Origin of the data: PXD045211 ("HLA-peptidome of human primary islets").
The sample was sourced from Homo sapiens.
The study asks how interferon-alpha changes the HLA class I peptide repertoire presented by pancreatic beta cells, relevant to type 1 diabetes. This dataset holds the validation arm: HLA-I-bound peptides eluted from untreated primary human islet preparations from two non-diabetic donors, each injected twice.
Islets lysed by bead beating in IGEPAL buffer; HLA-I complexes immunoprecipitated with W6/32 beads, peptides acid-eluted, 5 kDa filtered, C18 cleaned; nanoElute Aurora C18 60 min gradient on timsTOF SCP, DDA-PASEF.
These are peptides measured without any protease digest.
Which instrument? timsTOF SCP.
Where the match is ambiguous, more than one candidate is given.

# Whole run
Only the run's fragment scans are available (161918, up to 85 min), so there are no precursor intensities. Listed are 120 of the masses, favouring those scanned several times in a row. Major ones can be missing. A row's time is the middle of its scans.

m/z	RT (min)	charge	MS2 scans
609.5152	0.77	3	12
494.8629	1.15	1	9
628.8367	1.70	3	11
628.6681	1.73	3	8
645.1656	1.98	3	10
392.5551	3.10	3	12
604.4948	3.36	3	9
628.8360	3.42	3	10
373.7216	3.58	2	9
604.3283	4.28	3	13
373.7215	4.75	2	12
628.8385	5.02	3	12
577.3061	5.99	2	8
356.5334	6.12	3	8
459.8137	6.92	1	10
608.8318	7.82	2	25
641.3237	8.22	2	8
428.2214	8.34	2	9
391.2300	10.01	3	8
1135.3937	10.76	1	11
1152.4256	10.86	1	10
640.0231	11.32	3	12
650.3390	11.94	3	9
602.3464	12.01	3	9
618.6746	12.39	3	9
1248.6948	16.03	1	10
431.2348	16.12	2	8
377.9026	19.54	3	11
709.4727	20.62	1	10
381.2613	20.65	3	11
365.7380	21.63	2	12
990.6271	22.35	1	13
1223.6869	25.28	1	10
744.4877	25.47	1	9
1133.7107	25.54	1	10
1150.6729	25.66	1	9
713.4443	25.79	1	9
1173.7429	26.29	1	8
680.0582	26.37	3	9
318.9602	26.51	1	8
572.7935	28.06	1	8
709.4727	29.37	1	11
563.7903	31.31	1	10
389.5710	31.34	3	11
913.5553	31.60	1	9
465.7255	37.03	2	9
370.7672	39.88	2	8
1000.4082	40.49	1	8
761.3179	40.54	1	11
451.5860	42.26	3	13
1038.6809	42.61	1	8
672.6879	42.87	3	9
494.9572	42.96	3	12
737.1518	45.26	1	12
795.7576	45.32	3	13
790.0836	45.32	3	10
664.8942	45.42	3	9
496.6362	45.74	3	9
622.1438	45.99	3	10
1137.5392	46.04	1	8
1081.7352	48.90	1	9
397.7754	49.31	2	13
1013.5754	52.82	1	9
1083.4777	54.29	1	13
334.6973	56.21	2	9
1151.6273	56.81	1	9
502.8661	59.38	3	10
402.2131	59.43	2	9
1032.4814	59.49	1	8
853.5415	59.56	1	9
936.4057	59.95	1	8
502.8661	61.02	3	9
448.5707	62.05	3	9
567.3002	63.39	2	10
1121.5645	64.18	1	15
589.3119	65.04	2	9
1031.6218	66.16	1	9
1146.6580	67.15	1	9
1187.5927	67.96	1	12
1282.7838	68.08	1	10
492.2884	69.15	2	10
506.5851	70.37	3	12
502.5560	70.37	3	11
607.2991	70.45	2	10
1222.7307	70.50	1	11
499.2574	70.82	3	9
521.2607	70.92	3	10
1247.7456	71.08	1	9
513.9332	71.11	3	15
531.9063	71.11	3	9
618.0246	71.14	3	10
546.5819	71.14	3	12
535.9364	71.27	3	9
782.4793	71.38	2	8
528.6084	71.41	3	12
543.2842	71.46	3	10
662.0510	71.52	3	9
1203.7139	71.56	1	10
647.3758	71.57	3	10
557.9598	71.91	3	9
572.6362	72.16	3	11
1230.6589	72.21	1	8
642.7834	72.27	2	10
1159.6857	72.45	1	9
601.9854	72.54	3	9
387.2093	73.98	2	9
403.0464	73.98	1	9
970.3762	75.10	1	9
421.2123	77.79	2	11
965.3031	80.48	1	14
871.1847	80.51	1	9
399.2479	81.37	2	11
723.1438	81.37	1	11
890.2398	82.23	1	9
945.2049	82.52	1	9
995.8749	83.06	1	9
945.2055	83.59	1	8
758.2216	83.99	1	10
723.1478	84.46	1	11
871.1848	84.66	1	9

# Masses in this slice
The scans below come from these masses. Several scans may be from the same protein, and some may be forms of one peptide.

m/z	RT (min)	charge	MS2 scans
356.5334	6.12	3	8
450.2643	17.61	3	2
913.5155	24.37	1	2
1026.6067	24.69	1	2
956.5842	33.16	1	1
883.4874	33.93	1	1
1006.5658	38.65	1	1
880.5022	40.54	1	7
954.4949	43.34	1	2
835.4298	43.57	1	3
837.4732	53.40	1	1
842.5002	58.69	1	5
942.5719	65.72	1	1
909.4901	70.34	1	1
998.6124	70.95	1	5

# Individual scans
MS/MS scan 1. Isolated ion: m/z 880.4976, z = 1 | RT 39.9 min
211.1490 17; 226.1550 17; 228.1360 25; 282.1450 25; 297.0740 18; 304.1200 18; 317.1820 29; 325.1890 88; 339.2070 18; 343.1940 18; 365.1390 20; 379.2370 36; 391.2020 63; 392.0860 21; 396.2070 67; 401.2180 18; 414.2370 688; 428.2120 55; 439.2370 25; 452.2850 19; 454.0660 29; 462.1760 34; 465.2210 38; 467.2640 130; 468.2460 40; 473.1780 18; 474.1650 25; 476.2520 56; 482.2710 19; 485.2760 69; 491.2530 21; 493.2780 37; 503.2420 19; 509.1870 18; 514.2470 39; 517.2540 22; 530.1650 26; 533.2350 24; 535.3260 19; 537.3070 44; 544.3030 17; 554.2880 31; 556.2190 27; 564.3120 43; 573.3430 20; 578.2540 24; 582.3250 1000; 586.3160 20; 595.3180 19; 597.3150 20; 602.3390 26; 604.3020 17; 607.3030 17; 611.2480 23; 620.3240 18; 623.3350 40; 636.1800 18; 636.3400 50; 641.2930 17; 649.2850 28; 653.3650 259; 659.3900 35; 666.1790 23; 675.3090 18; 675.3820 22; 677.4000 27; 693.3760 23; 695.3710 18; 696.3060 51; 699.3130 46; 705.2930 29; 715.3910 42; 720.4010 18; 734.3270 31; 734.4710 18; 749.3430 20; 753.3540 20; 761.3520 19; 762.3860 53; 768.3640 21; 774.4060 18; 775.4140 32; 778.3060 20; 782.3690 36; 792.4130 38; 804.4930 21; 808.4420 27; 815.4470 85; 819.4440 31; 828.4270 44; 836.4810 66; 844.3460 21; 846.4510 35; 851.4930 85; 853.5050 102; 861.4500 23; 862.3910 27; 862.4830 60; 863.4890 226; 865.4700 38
Labelled peaks: PL internal = 211.1490; b2 = 228.1360; y3 = 317.1820; PLN internal = 325.1890; PAPL internal = 379.2370; y4 = 414.2370; b5 = 467.2640; y5-NH3 = 468.2460; y5 = 485.2760; PAPLN internal = 493.2780; b6 = 564.3120; y6 = 582.3250; y7-NH3 = 636.3400; y7 = 653.3650; b7-H2O = 659.3900; b7 = 677.4000; b8-NH3 = 774.4060; precursor-H2O = 862.4830
Assignment: NLAPAPLNA
P(correct): 99%
Protein: Tissue factor pathway inhibitor (TFPI, P10646)

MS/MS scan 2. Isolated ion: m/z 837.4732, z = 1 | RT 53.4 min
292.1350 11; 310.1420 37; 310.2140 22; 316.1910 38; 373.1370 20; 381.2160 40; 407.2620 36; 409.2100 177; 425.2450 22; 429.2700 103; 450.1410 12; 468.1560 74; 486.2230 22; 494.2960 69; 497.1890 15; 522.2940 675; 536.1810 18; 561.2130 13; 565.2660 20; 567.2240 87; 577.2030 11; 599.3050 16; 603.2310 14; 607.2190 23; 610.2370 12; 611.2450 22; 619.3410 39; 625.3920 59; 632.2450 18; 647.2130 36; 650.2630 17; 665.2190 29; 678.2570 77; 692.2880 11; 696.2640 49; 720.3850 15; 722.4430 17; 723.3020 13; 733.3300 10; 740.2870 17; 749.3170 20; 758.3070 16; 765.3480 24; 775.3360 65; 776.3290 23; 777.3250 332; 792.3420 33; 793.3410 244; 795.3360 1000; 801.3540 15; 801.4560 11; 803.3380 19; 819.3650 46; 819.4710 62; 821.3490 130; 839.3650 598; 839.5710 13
Labelled peaks: b3 = 310.1420; PVL internal = 310.2140; y3 = 316.1910; a4 = 381.2160; PPVL internal = 407.2620; b4 = 409.2100; y4 = 429.2700; a5 = 494.2960; b5 = 522.2940; b6 = 619.3410; y6 = 625.3920; b7 = 720.3850; y7 = 722.4430; precursor-H2O = 819.4710
Assignment: DPPVLPTV
P(correct): 98%
Protein: Speckle targeted PIP5K1A-regulated poly(A) polymerase (TUT1, Q9H6E5)

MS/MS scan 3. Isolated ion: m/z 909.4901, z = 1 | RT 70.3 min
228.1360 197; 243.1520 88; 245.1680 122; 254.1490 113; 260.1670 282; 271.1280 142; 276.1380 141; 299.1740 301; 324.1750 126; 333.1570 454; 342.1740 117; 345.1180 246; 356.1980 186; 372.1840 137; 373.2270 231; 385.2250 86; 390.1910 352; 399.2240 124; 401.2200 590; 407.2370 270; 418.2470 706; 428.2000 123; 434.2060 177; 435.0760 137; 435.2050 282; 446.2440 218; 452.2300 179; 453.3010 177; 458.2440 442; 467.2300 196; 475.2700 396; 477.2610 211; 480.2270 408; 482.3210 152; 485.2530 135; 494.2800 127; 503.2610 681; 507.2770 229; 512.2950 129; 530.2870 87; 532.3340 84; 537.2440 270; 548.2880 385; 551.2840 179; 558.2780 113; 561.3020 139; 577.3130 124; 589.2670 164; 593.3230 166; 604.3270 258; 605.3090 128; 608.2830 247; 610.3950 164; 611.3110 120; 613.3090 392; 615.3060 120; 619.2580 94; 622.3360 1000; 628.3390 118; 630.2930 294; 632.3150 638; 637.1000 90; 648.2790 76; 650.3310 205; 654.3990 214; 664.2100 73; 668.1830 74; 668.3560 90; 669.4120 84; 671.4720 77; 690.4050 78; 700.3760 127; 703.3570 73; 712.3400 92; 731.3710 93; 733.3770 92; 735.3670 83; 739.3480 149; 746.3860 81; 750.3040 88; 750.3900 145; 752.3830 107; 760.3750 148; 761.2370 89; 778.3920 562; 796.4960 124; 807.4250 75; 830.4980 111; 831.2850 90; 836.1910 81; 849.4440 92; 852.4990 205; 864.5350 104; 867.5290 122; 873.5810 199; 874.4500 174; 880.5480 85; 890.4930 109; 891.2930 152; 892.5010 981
Labelled peaks: b3 = 228.1360; y2 = 260.1670; b4 = 299.1740; y3 = 407.2370; a5 = 418.2470; b5 = 446.2440; a6 = 475.2700; b6-H2O = 485.2530; b6 = 503.2610; y5 = 611.3110; a7 = 622.3360; b7-H2O = 632.3150; b7 = 650.3310; a8 = 750.3900; b8-H2O = 760.3750; b8 = 778.3920
Assignment: GLGAFGFQL
P(correct): 95%
Protein: 3'(2'),5'-bisphosphate nucleotidase 1 (BPNT1, O95861)

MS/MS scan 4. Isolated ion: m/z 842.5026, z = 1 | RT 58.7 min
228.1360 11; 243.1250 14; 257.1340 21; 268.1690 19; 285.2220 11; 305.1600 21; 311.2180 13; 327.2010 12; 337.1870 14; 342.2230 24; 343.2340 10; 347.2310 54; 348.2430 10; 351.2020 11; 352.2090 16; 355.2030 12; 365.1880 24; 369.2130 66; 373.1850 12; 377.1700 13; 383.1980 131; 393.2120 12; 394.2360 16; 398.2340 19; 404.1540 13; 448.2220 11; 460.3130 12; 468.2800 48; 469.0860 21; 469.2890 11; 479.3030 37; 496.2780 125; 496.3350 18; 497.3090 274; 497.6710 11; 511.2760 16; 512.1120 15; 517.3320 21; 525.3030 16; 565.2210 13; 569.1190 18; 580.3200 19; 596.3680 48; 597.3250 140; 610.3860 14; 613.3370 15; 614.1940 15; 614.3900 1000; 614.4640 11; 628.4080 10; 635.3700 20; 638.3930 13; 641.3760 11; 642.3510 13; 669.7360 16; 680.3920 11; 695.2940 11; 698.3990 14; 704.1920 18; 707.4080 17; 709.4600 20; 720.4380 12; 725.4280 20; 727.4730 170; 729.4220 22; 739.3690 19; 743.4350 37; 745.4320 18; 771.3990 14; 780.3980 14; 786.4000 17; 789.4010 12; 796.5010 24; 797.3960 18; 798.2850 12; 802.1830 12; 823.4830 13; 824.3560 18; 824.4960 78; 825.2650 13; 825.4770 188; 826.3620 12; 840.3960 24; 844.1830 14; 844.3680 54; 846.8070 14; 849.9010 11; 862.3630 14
Labelled peaks: LPG internal = 268.1690; ITK internal = 343.2340; y3 = 347.2310; a4 = 355.2030; b4-H2O = 365.1880; PGIT internal = 369.2130; b4 = 383.1980; y4 = 460.3130; a5 = 468.2800; a5 13C = 469.2890; b5 = 496.2780; PGITK internal = 497.3090; y5 = 517.3320; y6-H2O = 596.3680; b6 = 597.3250; y6 = 614.3900; b7-H2O = 707.4080; y7-H2O = 709.4600; b7 = 725.4280; y7 = 727.4730; precursor-H2O = 824.4960; precursor-NH3 = 825.4770
Assignment: DLPGITKV
P(correct): 99%
Protein: Dynamin-2 (DNM2, P50570) (or a close relative)

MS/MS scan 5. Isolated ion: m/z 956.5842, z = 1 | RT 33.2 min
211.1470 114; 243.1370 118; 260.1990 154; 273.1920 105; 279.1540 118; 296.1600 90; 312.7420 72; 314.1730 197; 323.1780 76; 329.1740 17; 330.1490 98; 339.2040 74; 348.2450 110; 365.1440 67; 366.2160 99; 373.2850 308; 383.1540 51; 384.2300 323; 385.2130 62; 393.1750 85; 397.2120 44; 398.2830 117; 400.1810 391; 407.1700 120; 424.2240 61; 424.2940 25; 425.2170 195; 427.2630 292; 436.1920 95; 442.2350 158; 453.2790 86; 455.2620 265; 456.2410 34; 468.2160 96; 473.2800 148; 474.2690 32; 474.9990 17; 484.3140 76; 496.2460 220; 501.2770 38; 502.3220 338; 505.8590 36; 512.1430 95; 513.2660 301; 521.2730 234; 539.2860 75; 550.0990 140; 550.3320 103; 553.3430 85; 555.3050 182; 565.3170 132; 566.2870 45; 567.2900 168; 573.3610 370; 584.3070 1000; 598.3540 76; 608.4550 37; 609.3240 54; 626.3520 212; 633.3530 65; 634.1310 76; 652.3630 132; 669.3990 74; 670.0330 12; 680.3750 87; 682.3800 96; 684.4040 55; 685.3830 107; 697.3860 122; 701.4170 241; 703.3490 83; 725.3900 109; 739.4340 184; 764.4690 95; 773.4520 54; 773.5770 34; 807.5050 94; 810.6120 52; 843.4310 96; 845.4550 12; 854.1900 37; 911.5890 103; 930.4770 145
Labelled peaks: y2 = 260.1990; AEL-H2O internal = 296.1600; AEL internal = 314.1730; b4-H2O = 366.2160; y3 = 373.2850; b4 = 384.2300; AQAE internal = 400.1810; a5 = 427.2630; QAEL internal = 442.2350; b5 = 455.2620; y4-H2O = 484.3140; y4 = 502.3220; b6-H2O = 566.2870; b6-NH3 = 567.2900; y5 = 573.3610; b6 = 584.3070; a7 = 669.3990; b7-NH3 = 680.3750; y6-NH3 = 684.4040; b7 = 697.3860; y6 = 701.4170
Assignment: ALAQAELLK
P(correct): 95%
Protein: Secretory carrier-associated membrane protein 1 (SCAMP1, O15126)

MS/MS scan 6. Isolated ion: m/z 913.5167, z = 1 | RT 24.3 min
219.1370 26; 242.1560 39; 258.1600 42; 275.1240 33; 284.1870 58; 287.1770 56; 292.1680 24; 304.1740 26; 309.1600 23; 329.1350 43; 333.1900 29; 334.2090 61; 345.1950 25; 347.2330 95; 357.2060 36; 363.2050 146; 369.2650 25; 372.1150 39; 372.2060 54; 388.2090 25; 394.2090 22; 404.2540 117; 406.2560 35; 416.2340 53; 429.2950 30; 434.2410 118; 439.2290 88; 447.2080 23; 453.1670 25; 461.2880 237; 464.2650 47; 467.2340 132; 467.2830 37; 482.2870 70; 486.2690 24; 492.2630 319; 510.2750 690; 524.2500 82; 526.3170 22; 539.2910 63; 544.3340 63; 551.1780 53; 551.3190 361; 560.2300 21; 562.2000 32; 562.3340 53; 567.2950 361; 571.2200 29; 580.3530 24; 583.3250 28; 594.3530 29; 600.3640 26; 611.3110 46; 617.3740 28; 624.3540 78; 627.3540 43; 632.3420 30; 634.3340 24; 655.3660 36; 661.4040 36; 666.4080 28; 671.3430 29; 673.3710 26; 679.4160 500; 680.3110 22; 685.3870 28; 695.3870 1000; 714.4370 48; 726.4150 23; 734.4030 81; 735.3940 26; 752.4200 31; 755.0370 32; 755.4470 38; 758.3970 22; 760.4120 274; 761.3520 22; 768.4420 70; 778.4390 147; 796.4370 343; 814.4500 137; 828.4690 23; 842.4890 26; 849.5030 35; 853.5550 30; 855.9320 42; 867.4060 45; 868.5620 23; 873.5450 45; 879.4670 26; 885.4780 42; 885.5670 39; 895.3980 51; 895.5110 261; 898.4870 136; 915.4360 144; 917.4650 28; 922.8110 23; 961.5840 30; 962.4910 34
Labelled peaks: y2 = 219.1370; GKT internal = 287.1770; YK internal = 292.1680; KFG internal = 333.1900; y3 = 347.2330; b3 = 363.2050; y4 = 404.2540; FGKT internal = 434.2410; KFGK internal = 461.2880; a4 = 482.2870; b4-H2O = 492.2630; b4 = 510.2750; y5 = 551.3190; b5 = 567.2950; y6-H2O = 661.4040; y6 = 679.4160; b6 = 695.3870; a7 = 768.4420; b7-H2O = 778.4390; b7 = 796.4370; y7 = 842.4890; precursor-H2O = 895.5110
Assignment: AYKFGKTV
P(correct): 99%
Protein: Store-operated calcium entry-associated regulatory factor (SARAF, Q96BY9)

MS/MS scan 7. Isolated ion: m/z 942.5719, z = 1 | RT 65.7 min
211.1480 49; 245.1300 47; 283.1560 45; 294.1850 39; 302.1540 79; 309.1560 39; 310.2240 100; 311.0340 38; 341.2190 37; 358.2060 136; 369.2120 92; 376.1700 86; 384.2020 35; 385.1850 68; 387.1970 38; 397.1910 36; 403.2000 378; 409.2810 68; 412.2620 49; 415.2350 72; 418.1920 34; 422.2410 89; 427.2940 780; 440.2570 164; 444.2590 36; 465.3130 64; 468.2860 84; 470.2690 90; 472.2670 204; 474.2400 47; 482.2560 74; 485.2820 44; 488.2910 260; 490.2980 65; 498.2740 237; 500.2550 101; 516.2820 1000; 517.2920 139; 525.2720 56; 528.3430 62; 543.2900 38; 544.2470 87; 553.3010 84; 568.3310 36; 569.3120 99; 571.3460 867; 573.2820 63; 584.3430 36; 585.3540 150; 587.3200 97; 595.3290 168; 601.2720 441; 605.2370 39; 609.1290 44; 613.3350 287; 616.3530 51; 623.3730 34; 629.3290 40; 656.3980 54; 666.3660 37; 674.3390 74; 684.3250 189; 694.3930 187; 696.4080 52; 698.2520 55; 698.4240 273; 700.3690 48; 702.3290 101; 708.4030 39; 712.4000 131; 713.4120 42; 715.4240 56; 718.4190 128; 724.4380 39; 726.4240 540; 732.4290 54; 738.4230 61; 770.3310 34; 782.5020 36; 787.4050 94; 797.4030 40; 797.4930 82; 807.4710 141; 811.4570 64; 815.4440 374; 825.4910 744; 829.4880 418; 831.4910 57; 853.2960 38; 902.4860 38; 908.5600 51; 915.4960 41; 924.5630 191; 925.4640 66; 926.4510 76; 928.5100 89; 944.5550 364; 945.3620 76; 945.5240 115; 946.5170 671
Labelled peaks: b2 = 211.1480; PFG internal = 302.1540; b3 = 358.2060; GTPI internal = 369.2120; PFGT internal = 403.2000; y4-H2O = 409.2810; b4 = 415.2350; y4 = 427.2940; a5 = 488.2910; b5-H2O = 498.2740; PFGTP internal = 500.2550; b5 = 516.2820; b5 13C = 517.2920; y5 = 528.3430; y6 = 585.3540; b6-H2O = 595.3290; b6 = 613.3350; a7 = 698.4240; b7-H2O = 708.4030; b7 = 726.4240; y7 = 732.4290; a8 = 797.4930; b8-H2O = 807.4710; y8-H2O = 811.4570; b8 = 825.4910; y8 = 829.4880; precursor-H2O = 924.5630
Assignment: IPFGTPIVV
P(correct): 99%
Protein: Sideroflexin-5 (SFXN5, Q8TD22)

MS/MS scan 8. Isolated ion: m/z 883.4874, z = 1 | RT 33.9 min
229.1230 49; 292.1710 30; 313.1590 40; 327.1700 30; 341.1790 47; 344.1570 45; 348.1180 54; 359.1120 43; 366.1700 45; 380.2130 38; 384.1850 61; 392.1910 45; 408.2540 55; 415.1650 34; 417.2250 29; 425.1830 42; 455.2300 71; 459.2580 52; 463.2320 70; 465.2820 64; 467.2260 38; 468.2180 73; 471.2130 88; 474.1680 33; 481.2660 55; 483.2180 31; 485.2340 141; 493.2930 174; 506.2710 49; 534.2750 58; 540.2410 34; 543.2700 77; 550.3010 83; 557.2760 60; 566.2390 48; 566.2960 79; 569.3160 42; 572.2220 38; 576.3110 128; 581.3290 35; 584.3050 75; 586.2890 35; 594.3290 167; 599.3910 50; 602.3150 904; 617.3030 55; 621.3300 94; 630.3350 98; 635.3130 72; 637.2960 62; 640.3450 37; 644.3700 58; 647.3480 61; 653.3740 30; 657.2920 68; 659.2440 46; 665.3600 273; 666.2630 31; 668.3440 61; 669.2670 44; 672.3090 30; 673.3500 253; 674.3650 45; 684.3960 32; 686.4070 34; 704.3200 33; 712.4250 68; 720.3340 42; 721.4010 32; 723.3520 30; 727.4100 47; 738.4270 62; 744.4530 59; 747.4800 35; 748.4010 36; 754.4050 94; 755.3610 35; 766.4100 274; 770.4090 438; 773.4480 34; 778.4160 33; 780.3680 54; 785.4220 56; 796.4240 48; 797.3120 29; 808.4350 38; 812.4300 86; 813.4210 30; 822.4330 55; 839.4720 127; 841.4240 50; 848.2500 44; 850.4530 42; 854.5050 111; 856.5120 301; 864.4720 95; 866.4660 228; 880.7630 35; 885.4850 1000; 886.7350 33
Labelled peaks: APNT internal = 384.1850; PNTAT internal = 485.2340; b6-H2O = 576.3110; y6-H2O = 584.3050; b6 = 594.3290; y6 = 602.3150; b7-H2O = 647.3480; b7 = 665.3600; y7 = 673.3500; y7 13C = 674.3650; b8-H2O = 748.4010; b8 = 766.4100; y8 = 770.4090; precursor-NH3 = 866.4660
Assignment: LPAPNTATV
P(correct): 99%
Protein: Activating transcription factor 7-interacting protein 1 (ATF7IP, Q6VMQ6)

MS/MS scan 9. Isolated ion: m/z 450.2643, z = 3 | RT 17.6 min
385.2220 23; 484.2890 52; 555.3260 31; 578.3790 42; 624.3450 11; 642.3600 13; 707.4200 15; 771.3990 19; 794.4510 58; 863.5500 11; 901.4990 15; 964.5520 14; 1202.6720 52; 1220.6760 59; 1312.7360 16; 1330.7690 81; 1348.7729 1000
Labelled peaks: b3 = 385.2220; b4 = 484.2890; b5 = 555.3260; y4 = 578.3790; b6-H2O = 624.3450; b6 = 642.3600; y5 = 707.4200; b7 = 771.3990; y6 = 794.4510; y8 = 964.5520; b10 = 1202.6720; precursor = 1348.7729
Assignment: RLDVASEFRKK
P(correct): 99%
Protein: Pro-adrenomedullin (ADM, P35318)

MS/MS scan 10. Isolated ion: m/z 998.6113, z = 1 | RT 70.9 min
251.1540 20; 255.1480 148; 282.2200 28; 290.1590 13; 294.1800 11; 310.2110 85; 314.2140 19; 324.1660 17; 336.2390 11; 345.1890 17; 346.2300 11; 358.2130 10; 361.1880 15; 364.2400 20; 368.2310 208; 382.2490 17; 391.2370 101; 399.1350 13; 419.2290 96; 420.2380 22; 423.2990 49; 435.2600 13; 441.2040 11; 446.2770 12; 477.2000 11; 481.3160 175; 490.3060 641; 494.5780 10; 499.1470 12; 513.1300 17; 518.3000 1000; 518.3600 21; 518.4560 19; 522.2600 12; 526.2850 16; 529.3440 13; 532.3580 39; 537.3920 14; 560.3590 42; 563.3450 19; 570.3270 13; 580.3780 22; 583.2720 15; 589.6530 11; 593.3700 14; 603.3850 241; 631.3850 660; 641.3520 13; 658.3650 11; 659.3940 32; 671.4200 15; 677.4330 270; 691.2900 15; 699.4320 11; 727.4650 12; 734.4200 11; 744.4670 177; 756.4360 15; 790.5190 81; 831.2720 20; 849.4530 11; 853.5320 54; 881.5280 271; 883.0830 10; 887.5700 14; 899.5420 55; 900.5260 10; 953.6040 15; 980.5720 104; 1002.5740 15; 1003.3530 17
Labelled peaks: LH internal = 251.1540; y2 = 255.1480; a3 = 294.1800; LPV internal = 310.2110; ILH internal = 364.2400; y3 = 368.2310; a4 = 391.2370; b4 = 419.2290; b4 13C = 420.2380; LPVI internal = 423.2990; y4 = 481.3160; a5 = 490.3060; b5 = 518.3000; PVILH internal = 560.3590; y5 = 580.3780; a6 = 603.3850; b6 = 631.3850; y6 = 677.4330; b7 = 744.4670; y7 = 790.5190; a8 = 853.5320; b8 = 881.5280; y8 = 887.5700
Assignment: (pyro)-QPLPVILHV
P(correct): 99%
Protein: Activating transcription factor 7-interacting protein 1 (ATF7IP, Q6VMQ6)

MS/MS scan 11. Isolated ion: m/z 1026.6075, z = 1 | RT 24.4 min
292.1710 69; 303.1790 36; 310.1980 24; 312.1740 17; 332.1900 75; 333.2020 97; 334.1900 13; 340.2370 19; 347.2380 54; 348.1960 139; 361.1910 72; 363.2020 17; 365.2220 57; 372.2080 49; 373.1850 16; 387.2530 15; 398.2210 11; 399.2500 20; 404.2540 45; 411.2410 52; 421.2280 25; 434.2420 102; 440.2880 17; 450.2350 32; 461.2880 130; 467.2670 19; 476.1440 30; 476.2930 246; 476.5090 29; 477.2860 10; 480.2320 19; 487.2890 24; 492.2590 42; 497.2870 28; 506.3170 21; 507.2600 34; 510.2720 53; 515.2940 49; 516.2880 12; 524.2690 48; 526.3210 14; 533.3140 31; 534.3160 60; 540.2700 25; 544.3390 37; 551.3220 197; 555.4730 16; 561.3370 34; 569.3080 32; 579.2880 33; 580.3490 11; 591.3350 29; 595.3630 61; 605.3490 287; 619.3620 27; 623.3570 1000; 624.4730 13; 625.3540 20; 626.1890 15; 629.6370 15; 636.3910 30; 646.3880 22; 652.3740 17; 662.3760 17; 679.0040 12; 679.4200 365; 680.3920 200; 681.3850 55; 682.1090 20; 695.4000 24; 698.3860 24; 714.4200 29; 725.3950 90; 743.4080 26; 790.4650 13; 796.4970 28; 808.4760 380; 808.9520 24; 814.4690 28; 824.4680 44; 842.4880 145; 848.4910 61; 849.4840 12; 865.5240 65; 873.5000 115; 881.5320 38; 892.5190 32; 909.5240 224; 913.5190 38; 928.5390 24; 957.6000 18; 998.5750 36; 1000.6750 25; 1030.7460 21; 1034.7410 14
Relative to scan 6, this peptide measures about 113.09 Da heavier. The peaks in common include scan 6's y3, y4, y5, y6 and y7. Shifted by that mass: that scan's b3 to 476.2930 (b4 here), b4 to 623.3570 (b5 here), b5 to 680.3920 (b6 here), b6 to 808.4760 (b7 here), b7 to 909.5240 (b8 here).
Labelled peaks: YK internal = 292.1710; y3 = 347.2380; b3 = 348.1960; AYK internal = 363.2020; y4 = 404.2540; FGKT internal = 434.2420; KFGK internal = 461.2880; b4 = 476.2930; AYKF internal = 510.2720; y5-H2O = 533.3140; y5 = 551.3220; a5 = 595.3630; b5-H2O = 605.3490; b5 = 623.3570; b6-H2O = 662.3760; y6 = 679.4200; b6 = 680.3920; b6 13C = 681.3850; b7-H2O = 790.4650; b7 = 808.4760; y7-H2O = 824.4680; y7 = 842.4880; a8 = 881.5320; b8-NH3 = 892.5190; b8 = 909.5240; y8 = 913.5190
Assignment: IAYKFGKTV
P(correct): 99%
Protein: Store-operated calcium entry-associated regulatory factor (SARAF, Q96BY9)

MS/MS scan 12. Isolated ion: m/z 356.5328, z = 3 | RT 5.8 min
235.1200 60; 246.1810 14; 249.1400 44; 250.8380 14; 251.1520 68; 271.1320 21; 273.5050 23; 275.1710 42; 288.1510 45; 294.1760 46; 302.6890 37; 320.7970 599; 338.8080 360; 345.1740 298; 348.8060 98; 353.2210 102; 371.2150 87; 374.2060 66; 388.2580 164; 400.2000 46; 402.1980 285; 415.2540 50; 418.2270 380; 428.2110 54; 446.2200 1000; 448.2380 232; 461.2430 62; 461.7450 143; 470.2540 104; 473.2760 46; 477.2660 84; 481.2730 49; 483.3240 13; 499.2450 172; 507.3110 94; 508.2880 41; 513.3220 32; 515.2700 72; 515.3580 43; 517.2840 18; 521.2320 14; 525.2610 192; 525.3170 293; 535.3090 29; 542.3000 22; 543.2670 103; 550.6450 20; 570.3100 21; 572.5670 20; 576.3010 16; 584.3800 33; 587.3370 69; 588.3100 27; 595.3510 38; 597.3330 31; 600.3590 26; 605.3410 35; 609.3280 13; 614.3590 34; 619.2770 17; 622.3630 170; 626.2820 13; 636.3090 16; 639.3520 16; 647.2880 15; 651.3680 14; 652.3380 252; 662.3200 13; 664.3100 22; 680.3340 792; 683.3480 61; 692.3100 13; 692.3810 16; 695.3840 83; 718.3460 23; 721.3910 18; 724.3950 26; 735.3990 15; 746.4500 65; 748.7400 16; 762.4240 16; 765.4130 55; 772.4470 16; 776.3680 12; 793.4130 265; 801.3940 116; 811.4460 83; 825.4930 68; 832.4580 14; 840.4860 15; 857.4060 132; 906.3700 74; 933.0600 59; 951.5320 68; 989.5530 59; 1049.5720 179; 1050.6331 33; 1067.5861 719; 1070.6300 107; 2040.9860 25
Labelled peaks: y2 = 275.1710; b2 = 288.1510; b3 = 345.1740; y3 = 388.2580; a4 = 418.2270; b4-H2O = 428.2110; b4 = 446.2200; b8++ = 461.2430; y4-H2O = 507.3110; y4-NH3 = 508.2880; b5-H2O = 525.2610; y4 = 525.3170; b5 = 543.2670; y5-NH3 = 605.3410; y5 = 622.3630; a6 = 652.3380; b6-H2O = 662.3200; b6 = 680.3340; y7-H2O = 762.4240; a7 = 765.4130; b7 = 793.4130; precursor = 1067.5861
Assignment: RMGTPHLQK
P(correct): 99%
Protein: Dynamin-2 (DNM2, P50570) (or a close relative)

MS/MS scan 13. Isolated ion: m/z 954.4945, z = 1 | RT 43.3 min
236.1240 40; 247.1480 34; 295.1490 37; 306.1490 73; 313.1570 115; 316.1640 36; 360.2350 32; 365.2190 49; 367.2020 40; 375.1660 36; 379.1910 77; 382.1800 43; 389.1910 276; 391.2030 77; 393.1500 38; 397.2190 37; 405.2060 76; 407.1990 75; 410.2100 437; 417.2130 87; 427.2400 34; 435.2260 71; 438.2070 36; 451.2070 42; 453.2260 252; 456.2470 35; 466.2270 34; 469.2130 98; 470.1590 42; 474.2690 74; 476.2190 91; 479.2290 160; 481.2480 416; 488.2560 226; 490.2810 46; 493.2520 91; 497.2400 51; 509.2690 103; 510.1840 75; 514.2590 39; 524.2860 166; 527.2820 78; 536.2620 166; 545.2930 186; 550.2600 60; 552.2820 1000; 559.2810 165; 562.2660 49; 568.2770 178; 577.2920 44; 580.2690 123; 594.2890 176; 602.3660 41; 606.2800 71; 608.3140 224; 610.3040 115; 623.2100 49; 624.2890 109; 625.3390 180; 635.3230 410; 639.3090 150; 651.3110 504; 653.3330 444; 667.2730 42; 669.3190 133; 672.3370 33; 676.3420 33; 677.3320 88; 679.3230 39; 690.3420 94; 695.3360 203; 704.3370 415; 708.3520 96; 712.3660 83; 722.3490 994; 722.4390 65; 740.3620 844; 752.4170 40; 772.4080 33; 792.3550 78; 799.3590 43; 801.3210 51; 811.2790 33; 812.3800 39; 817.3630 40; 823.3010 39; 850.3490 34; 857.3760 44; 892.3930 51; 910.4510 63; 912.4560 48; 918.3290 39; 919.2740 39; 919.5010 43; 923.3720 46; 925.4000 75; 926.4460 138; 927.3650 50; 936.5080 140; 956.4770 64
Labelled peaks: b2 = 247.1480; YAA internal = 306.1490; YAAT internal = 407.1990; b3 = 410.2100; y5-H2O = 456.2470; y5 = 474.2690; b4 = 481.2480; a5 = 524.2860; y6-H2O = 527.2820; y6 = 545.2930; b5 = 552.2820; a6 = 625.3390; b6-H2O = 635.3230; b6 = 653.3330; y7-H2O = 690.3420; y7 = 708.3520; a7 = 712.3660; b7-H2O = 722.3490; b7 = 740.3620; precursor-H2O = 936.5080
Assignment: FVYAATSPV
P(correct): 99%
Protein: Transmembrane 9 superfamily member 3 (TM9SF3, Q9HD45)

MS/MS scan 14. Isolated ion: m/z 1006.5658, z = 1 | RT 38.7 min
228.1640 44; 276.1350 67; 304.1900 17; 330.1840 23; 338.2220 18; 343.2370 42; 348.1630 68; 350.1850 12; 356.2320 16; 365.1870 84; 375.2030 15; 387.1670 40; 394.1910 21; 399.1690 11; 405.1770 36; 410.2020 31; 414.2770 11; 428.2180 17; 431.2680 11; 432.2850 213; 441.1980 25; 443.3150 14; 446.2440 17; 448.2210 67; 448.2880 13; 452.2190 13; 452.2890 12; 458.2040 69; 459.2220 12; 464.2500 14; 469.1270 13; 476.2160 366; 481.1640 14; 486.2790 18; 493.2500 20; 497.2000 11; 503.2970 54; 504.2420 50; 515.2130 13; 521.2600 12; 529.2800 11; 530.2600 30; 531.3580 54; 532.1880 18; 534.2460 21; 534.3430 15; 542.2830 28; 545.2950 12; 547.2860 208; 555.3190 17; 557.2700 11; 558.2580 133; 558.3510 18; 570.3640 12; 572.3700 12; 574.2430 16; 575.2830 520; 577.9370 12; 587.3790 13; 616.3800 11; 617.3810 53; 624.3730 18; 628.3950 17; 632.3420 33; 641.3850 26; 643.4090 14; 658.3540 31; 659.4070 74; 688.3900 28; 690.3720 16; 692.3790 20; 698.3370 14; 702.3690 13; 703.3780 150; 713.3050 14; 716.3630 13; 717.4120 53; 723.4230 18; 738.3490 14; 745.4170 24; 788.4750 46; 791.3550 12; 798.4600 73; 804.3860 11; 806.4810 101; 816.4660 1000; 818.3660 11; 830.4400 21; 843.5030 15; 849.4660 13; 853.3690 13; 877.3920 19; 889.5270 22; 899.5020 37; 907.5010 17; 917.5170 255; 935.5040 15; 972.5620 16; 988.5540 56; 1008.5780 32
Labelled peaks: FQ internal = 276.1350; y3 = 304.1900; KIT internal = 343.2370; b3 = 348.1630; QVK internal = 356.2320; FQV internal = 375.2030; EFQ-H2O internal = 387.1670; EFQ internal = 405.1770; y4-H2O = 414.2770; y4 = 432.2850; a4 = 448.2210; b4-H2O = 458.2040; b4 = 476.2160; FQVK internal = 503.2970; EFQV internal = 504.2420; y5 = 531.3580; a5 = 547.2860; b5-H2O = 557.2700; b5-NH3 = 558.2580; b5 = 575.2830; y6-H2O = 641.3850; y6 = 659.4070; b6 = 703.3780; y7-H2O = 788.4750; b7-H2O = 798.4600; y7 = 806.4810; b7 = 816.4660; a8 = 889.5270; b8-H2O = 899.5020; b8 = 917.5170; y8 = 935.5040; precursor-H2O = 988.5540
Assignment: AEFQVKITA
P(correct): 99%
Protein: Activating transcription factor 7-interacting protein 1 (ATF7IP, Q6VMQ6)

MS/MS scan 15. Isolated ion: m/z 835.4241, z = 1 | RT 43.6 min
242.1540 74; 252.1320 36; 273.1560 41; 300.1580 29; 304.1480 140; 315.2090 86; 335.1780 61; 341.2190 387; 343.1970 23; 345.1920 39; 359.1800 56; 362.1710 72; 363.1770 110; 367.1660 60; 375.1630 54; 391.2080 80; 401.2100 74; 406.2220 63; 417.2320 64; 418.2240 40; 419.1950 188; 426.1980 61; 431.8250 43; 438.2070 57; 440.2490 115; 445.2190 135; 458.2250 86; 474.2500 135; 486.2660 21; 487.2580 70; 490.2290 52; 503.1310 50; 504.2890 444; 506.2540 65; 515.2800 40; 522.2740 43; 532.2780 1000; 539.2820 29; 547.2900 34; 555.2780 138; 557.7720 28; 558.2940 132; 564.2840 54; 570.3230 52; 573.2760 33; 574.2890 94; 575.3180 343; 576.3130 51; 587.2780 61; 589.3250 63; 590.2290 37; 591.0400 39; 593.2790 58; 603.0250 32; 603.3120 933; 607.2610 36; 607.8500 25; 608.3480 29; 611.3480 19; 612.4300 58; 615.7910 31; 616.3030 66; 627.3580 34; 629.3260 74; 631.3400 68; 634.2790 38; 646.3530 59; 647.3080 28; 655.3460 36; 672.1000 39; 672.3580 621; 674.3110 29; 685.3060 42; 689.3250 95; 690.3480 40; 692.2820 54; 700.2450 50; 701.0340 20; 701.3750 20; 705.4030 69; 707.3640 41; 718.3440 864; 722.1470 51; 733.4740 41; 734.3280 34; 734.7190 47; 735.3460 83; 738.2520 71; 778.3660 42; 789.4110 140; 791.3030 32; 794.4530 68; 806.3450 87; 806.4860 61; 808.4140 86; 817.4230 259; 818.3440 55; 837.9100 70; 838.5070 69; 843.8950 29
Labelled peaks: GLA internal = 242.1540; LAD internal = 300.1580; y3 = 304.1480; TGLA internal = 343.1970; b3 = 362.1710; y4 = 417.2320; b4 = 419.1950; PTGLA internal = 440.2490; y5 = 474.2500; a5 = 504.2890; b5 = 532.2780; PTGLAD internal = 555.2780; y6 = 575.3180; y6 13C = 576.3130; b6 = 603.3120; y7 = 672.3580; a7 = 690.3480; b7 = 718.3440; precursor-H2O = 817.4230
Assignment: YPTGLADV
P(correct): 99%
Protein: Pro-adrenomedullin (ADM, P35318)

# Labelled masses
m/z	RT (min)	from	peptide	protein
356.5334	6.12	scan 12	RMGTPHLQK	DNM2 (or a close relative)
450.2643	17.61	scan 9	RLDVASEFRKK	ADM
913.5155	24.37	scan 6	AYKFGKTV	SARAF
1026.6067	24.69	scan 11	IAYKFGKTV	SARAF
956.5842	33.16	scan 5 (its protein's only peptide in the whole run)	ALAQAELLK	SCAMP1 (rests on one peptide)
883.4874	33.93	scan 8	LPAPNTATV	ATF7IP
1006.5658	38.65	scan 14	AEFQVKITA	ATF7IP
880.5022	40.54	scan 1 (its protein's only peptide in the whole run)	NLAPAPLNA	TFPI (rests on one peptide)
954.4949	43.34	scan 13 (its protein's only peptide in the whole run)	FVYAATSPV	TM9SF3 (rests on one peptide)
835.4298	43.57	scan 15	YPTGLADV	ADM
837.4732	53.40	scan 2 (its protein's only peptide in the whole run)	DPPVLPTV	TUT1 (rests on one peptide)
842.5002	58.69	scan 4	DLPGITKV	DNM2 (or a close relative)
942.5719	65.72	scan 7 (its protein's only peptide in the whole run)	IPFGTPIVV	SFXN5 (rests on one peptide)
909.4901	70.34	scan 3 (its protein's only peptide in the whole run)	GLGAFGFQL	BPNT1 (rests on one peptide)
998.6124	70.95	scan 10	(pyro)-QPLPVILHV	ATF7IP

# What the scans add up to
- Scans 4 and 12: 2 peptides of Dynamin-2 (DNM2, P50570). These scans cover residues 136-143 and 271-279 of its 870 residues. Each could also come from a close relative.
- Scans 6 and 11: 2 peptides of Store-operated calcium entry-associated regulatory factor (SARAF, Q96BY9). These scans cover residues 103-111 of its 339 residues.
- Scans 8, 10 and 14: 3 peptides of Activating transcription factor 7-interacting protein 1 (ATF7IP, Q6VMQ6). These scans cover residues 579-587, 753-761 and 779-787 of its 1270 residues.
- Scans 9 and 15: 2 peptides of Pro-adrenomedullin (ADM, P35318). These scans cover residues 23-33 and 52-59 of its 185 residues.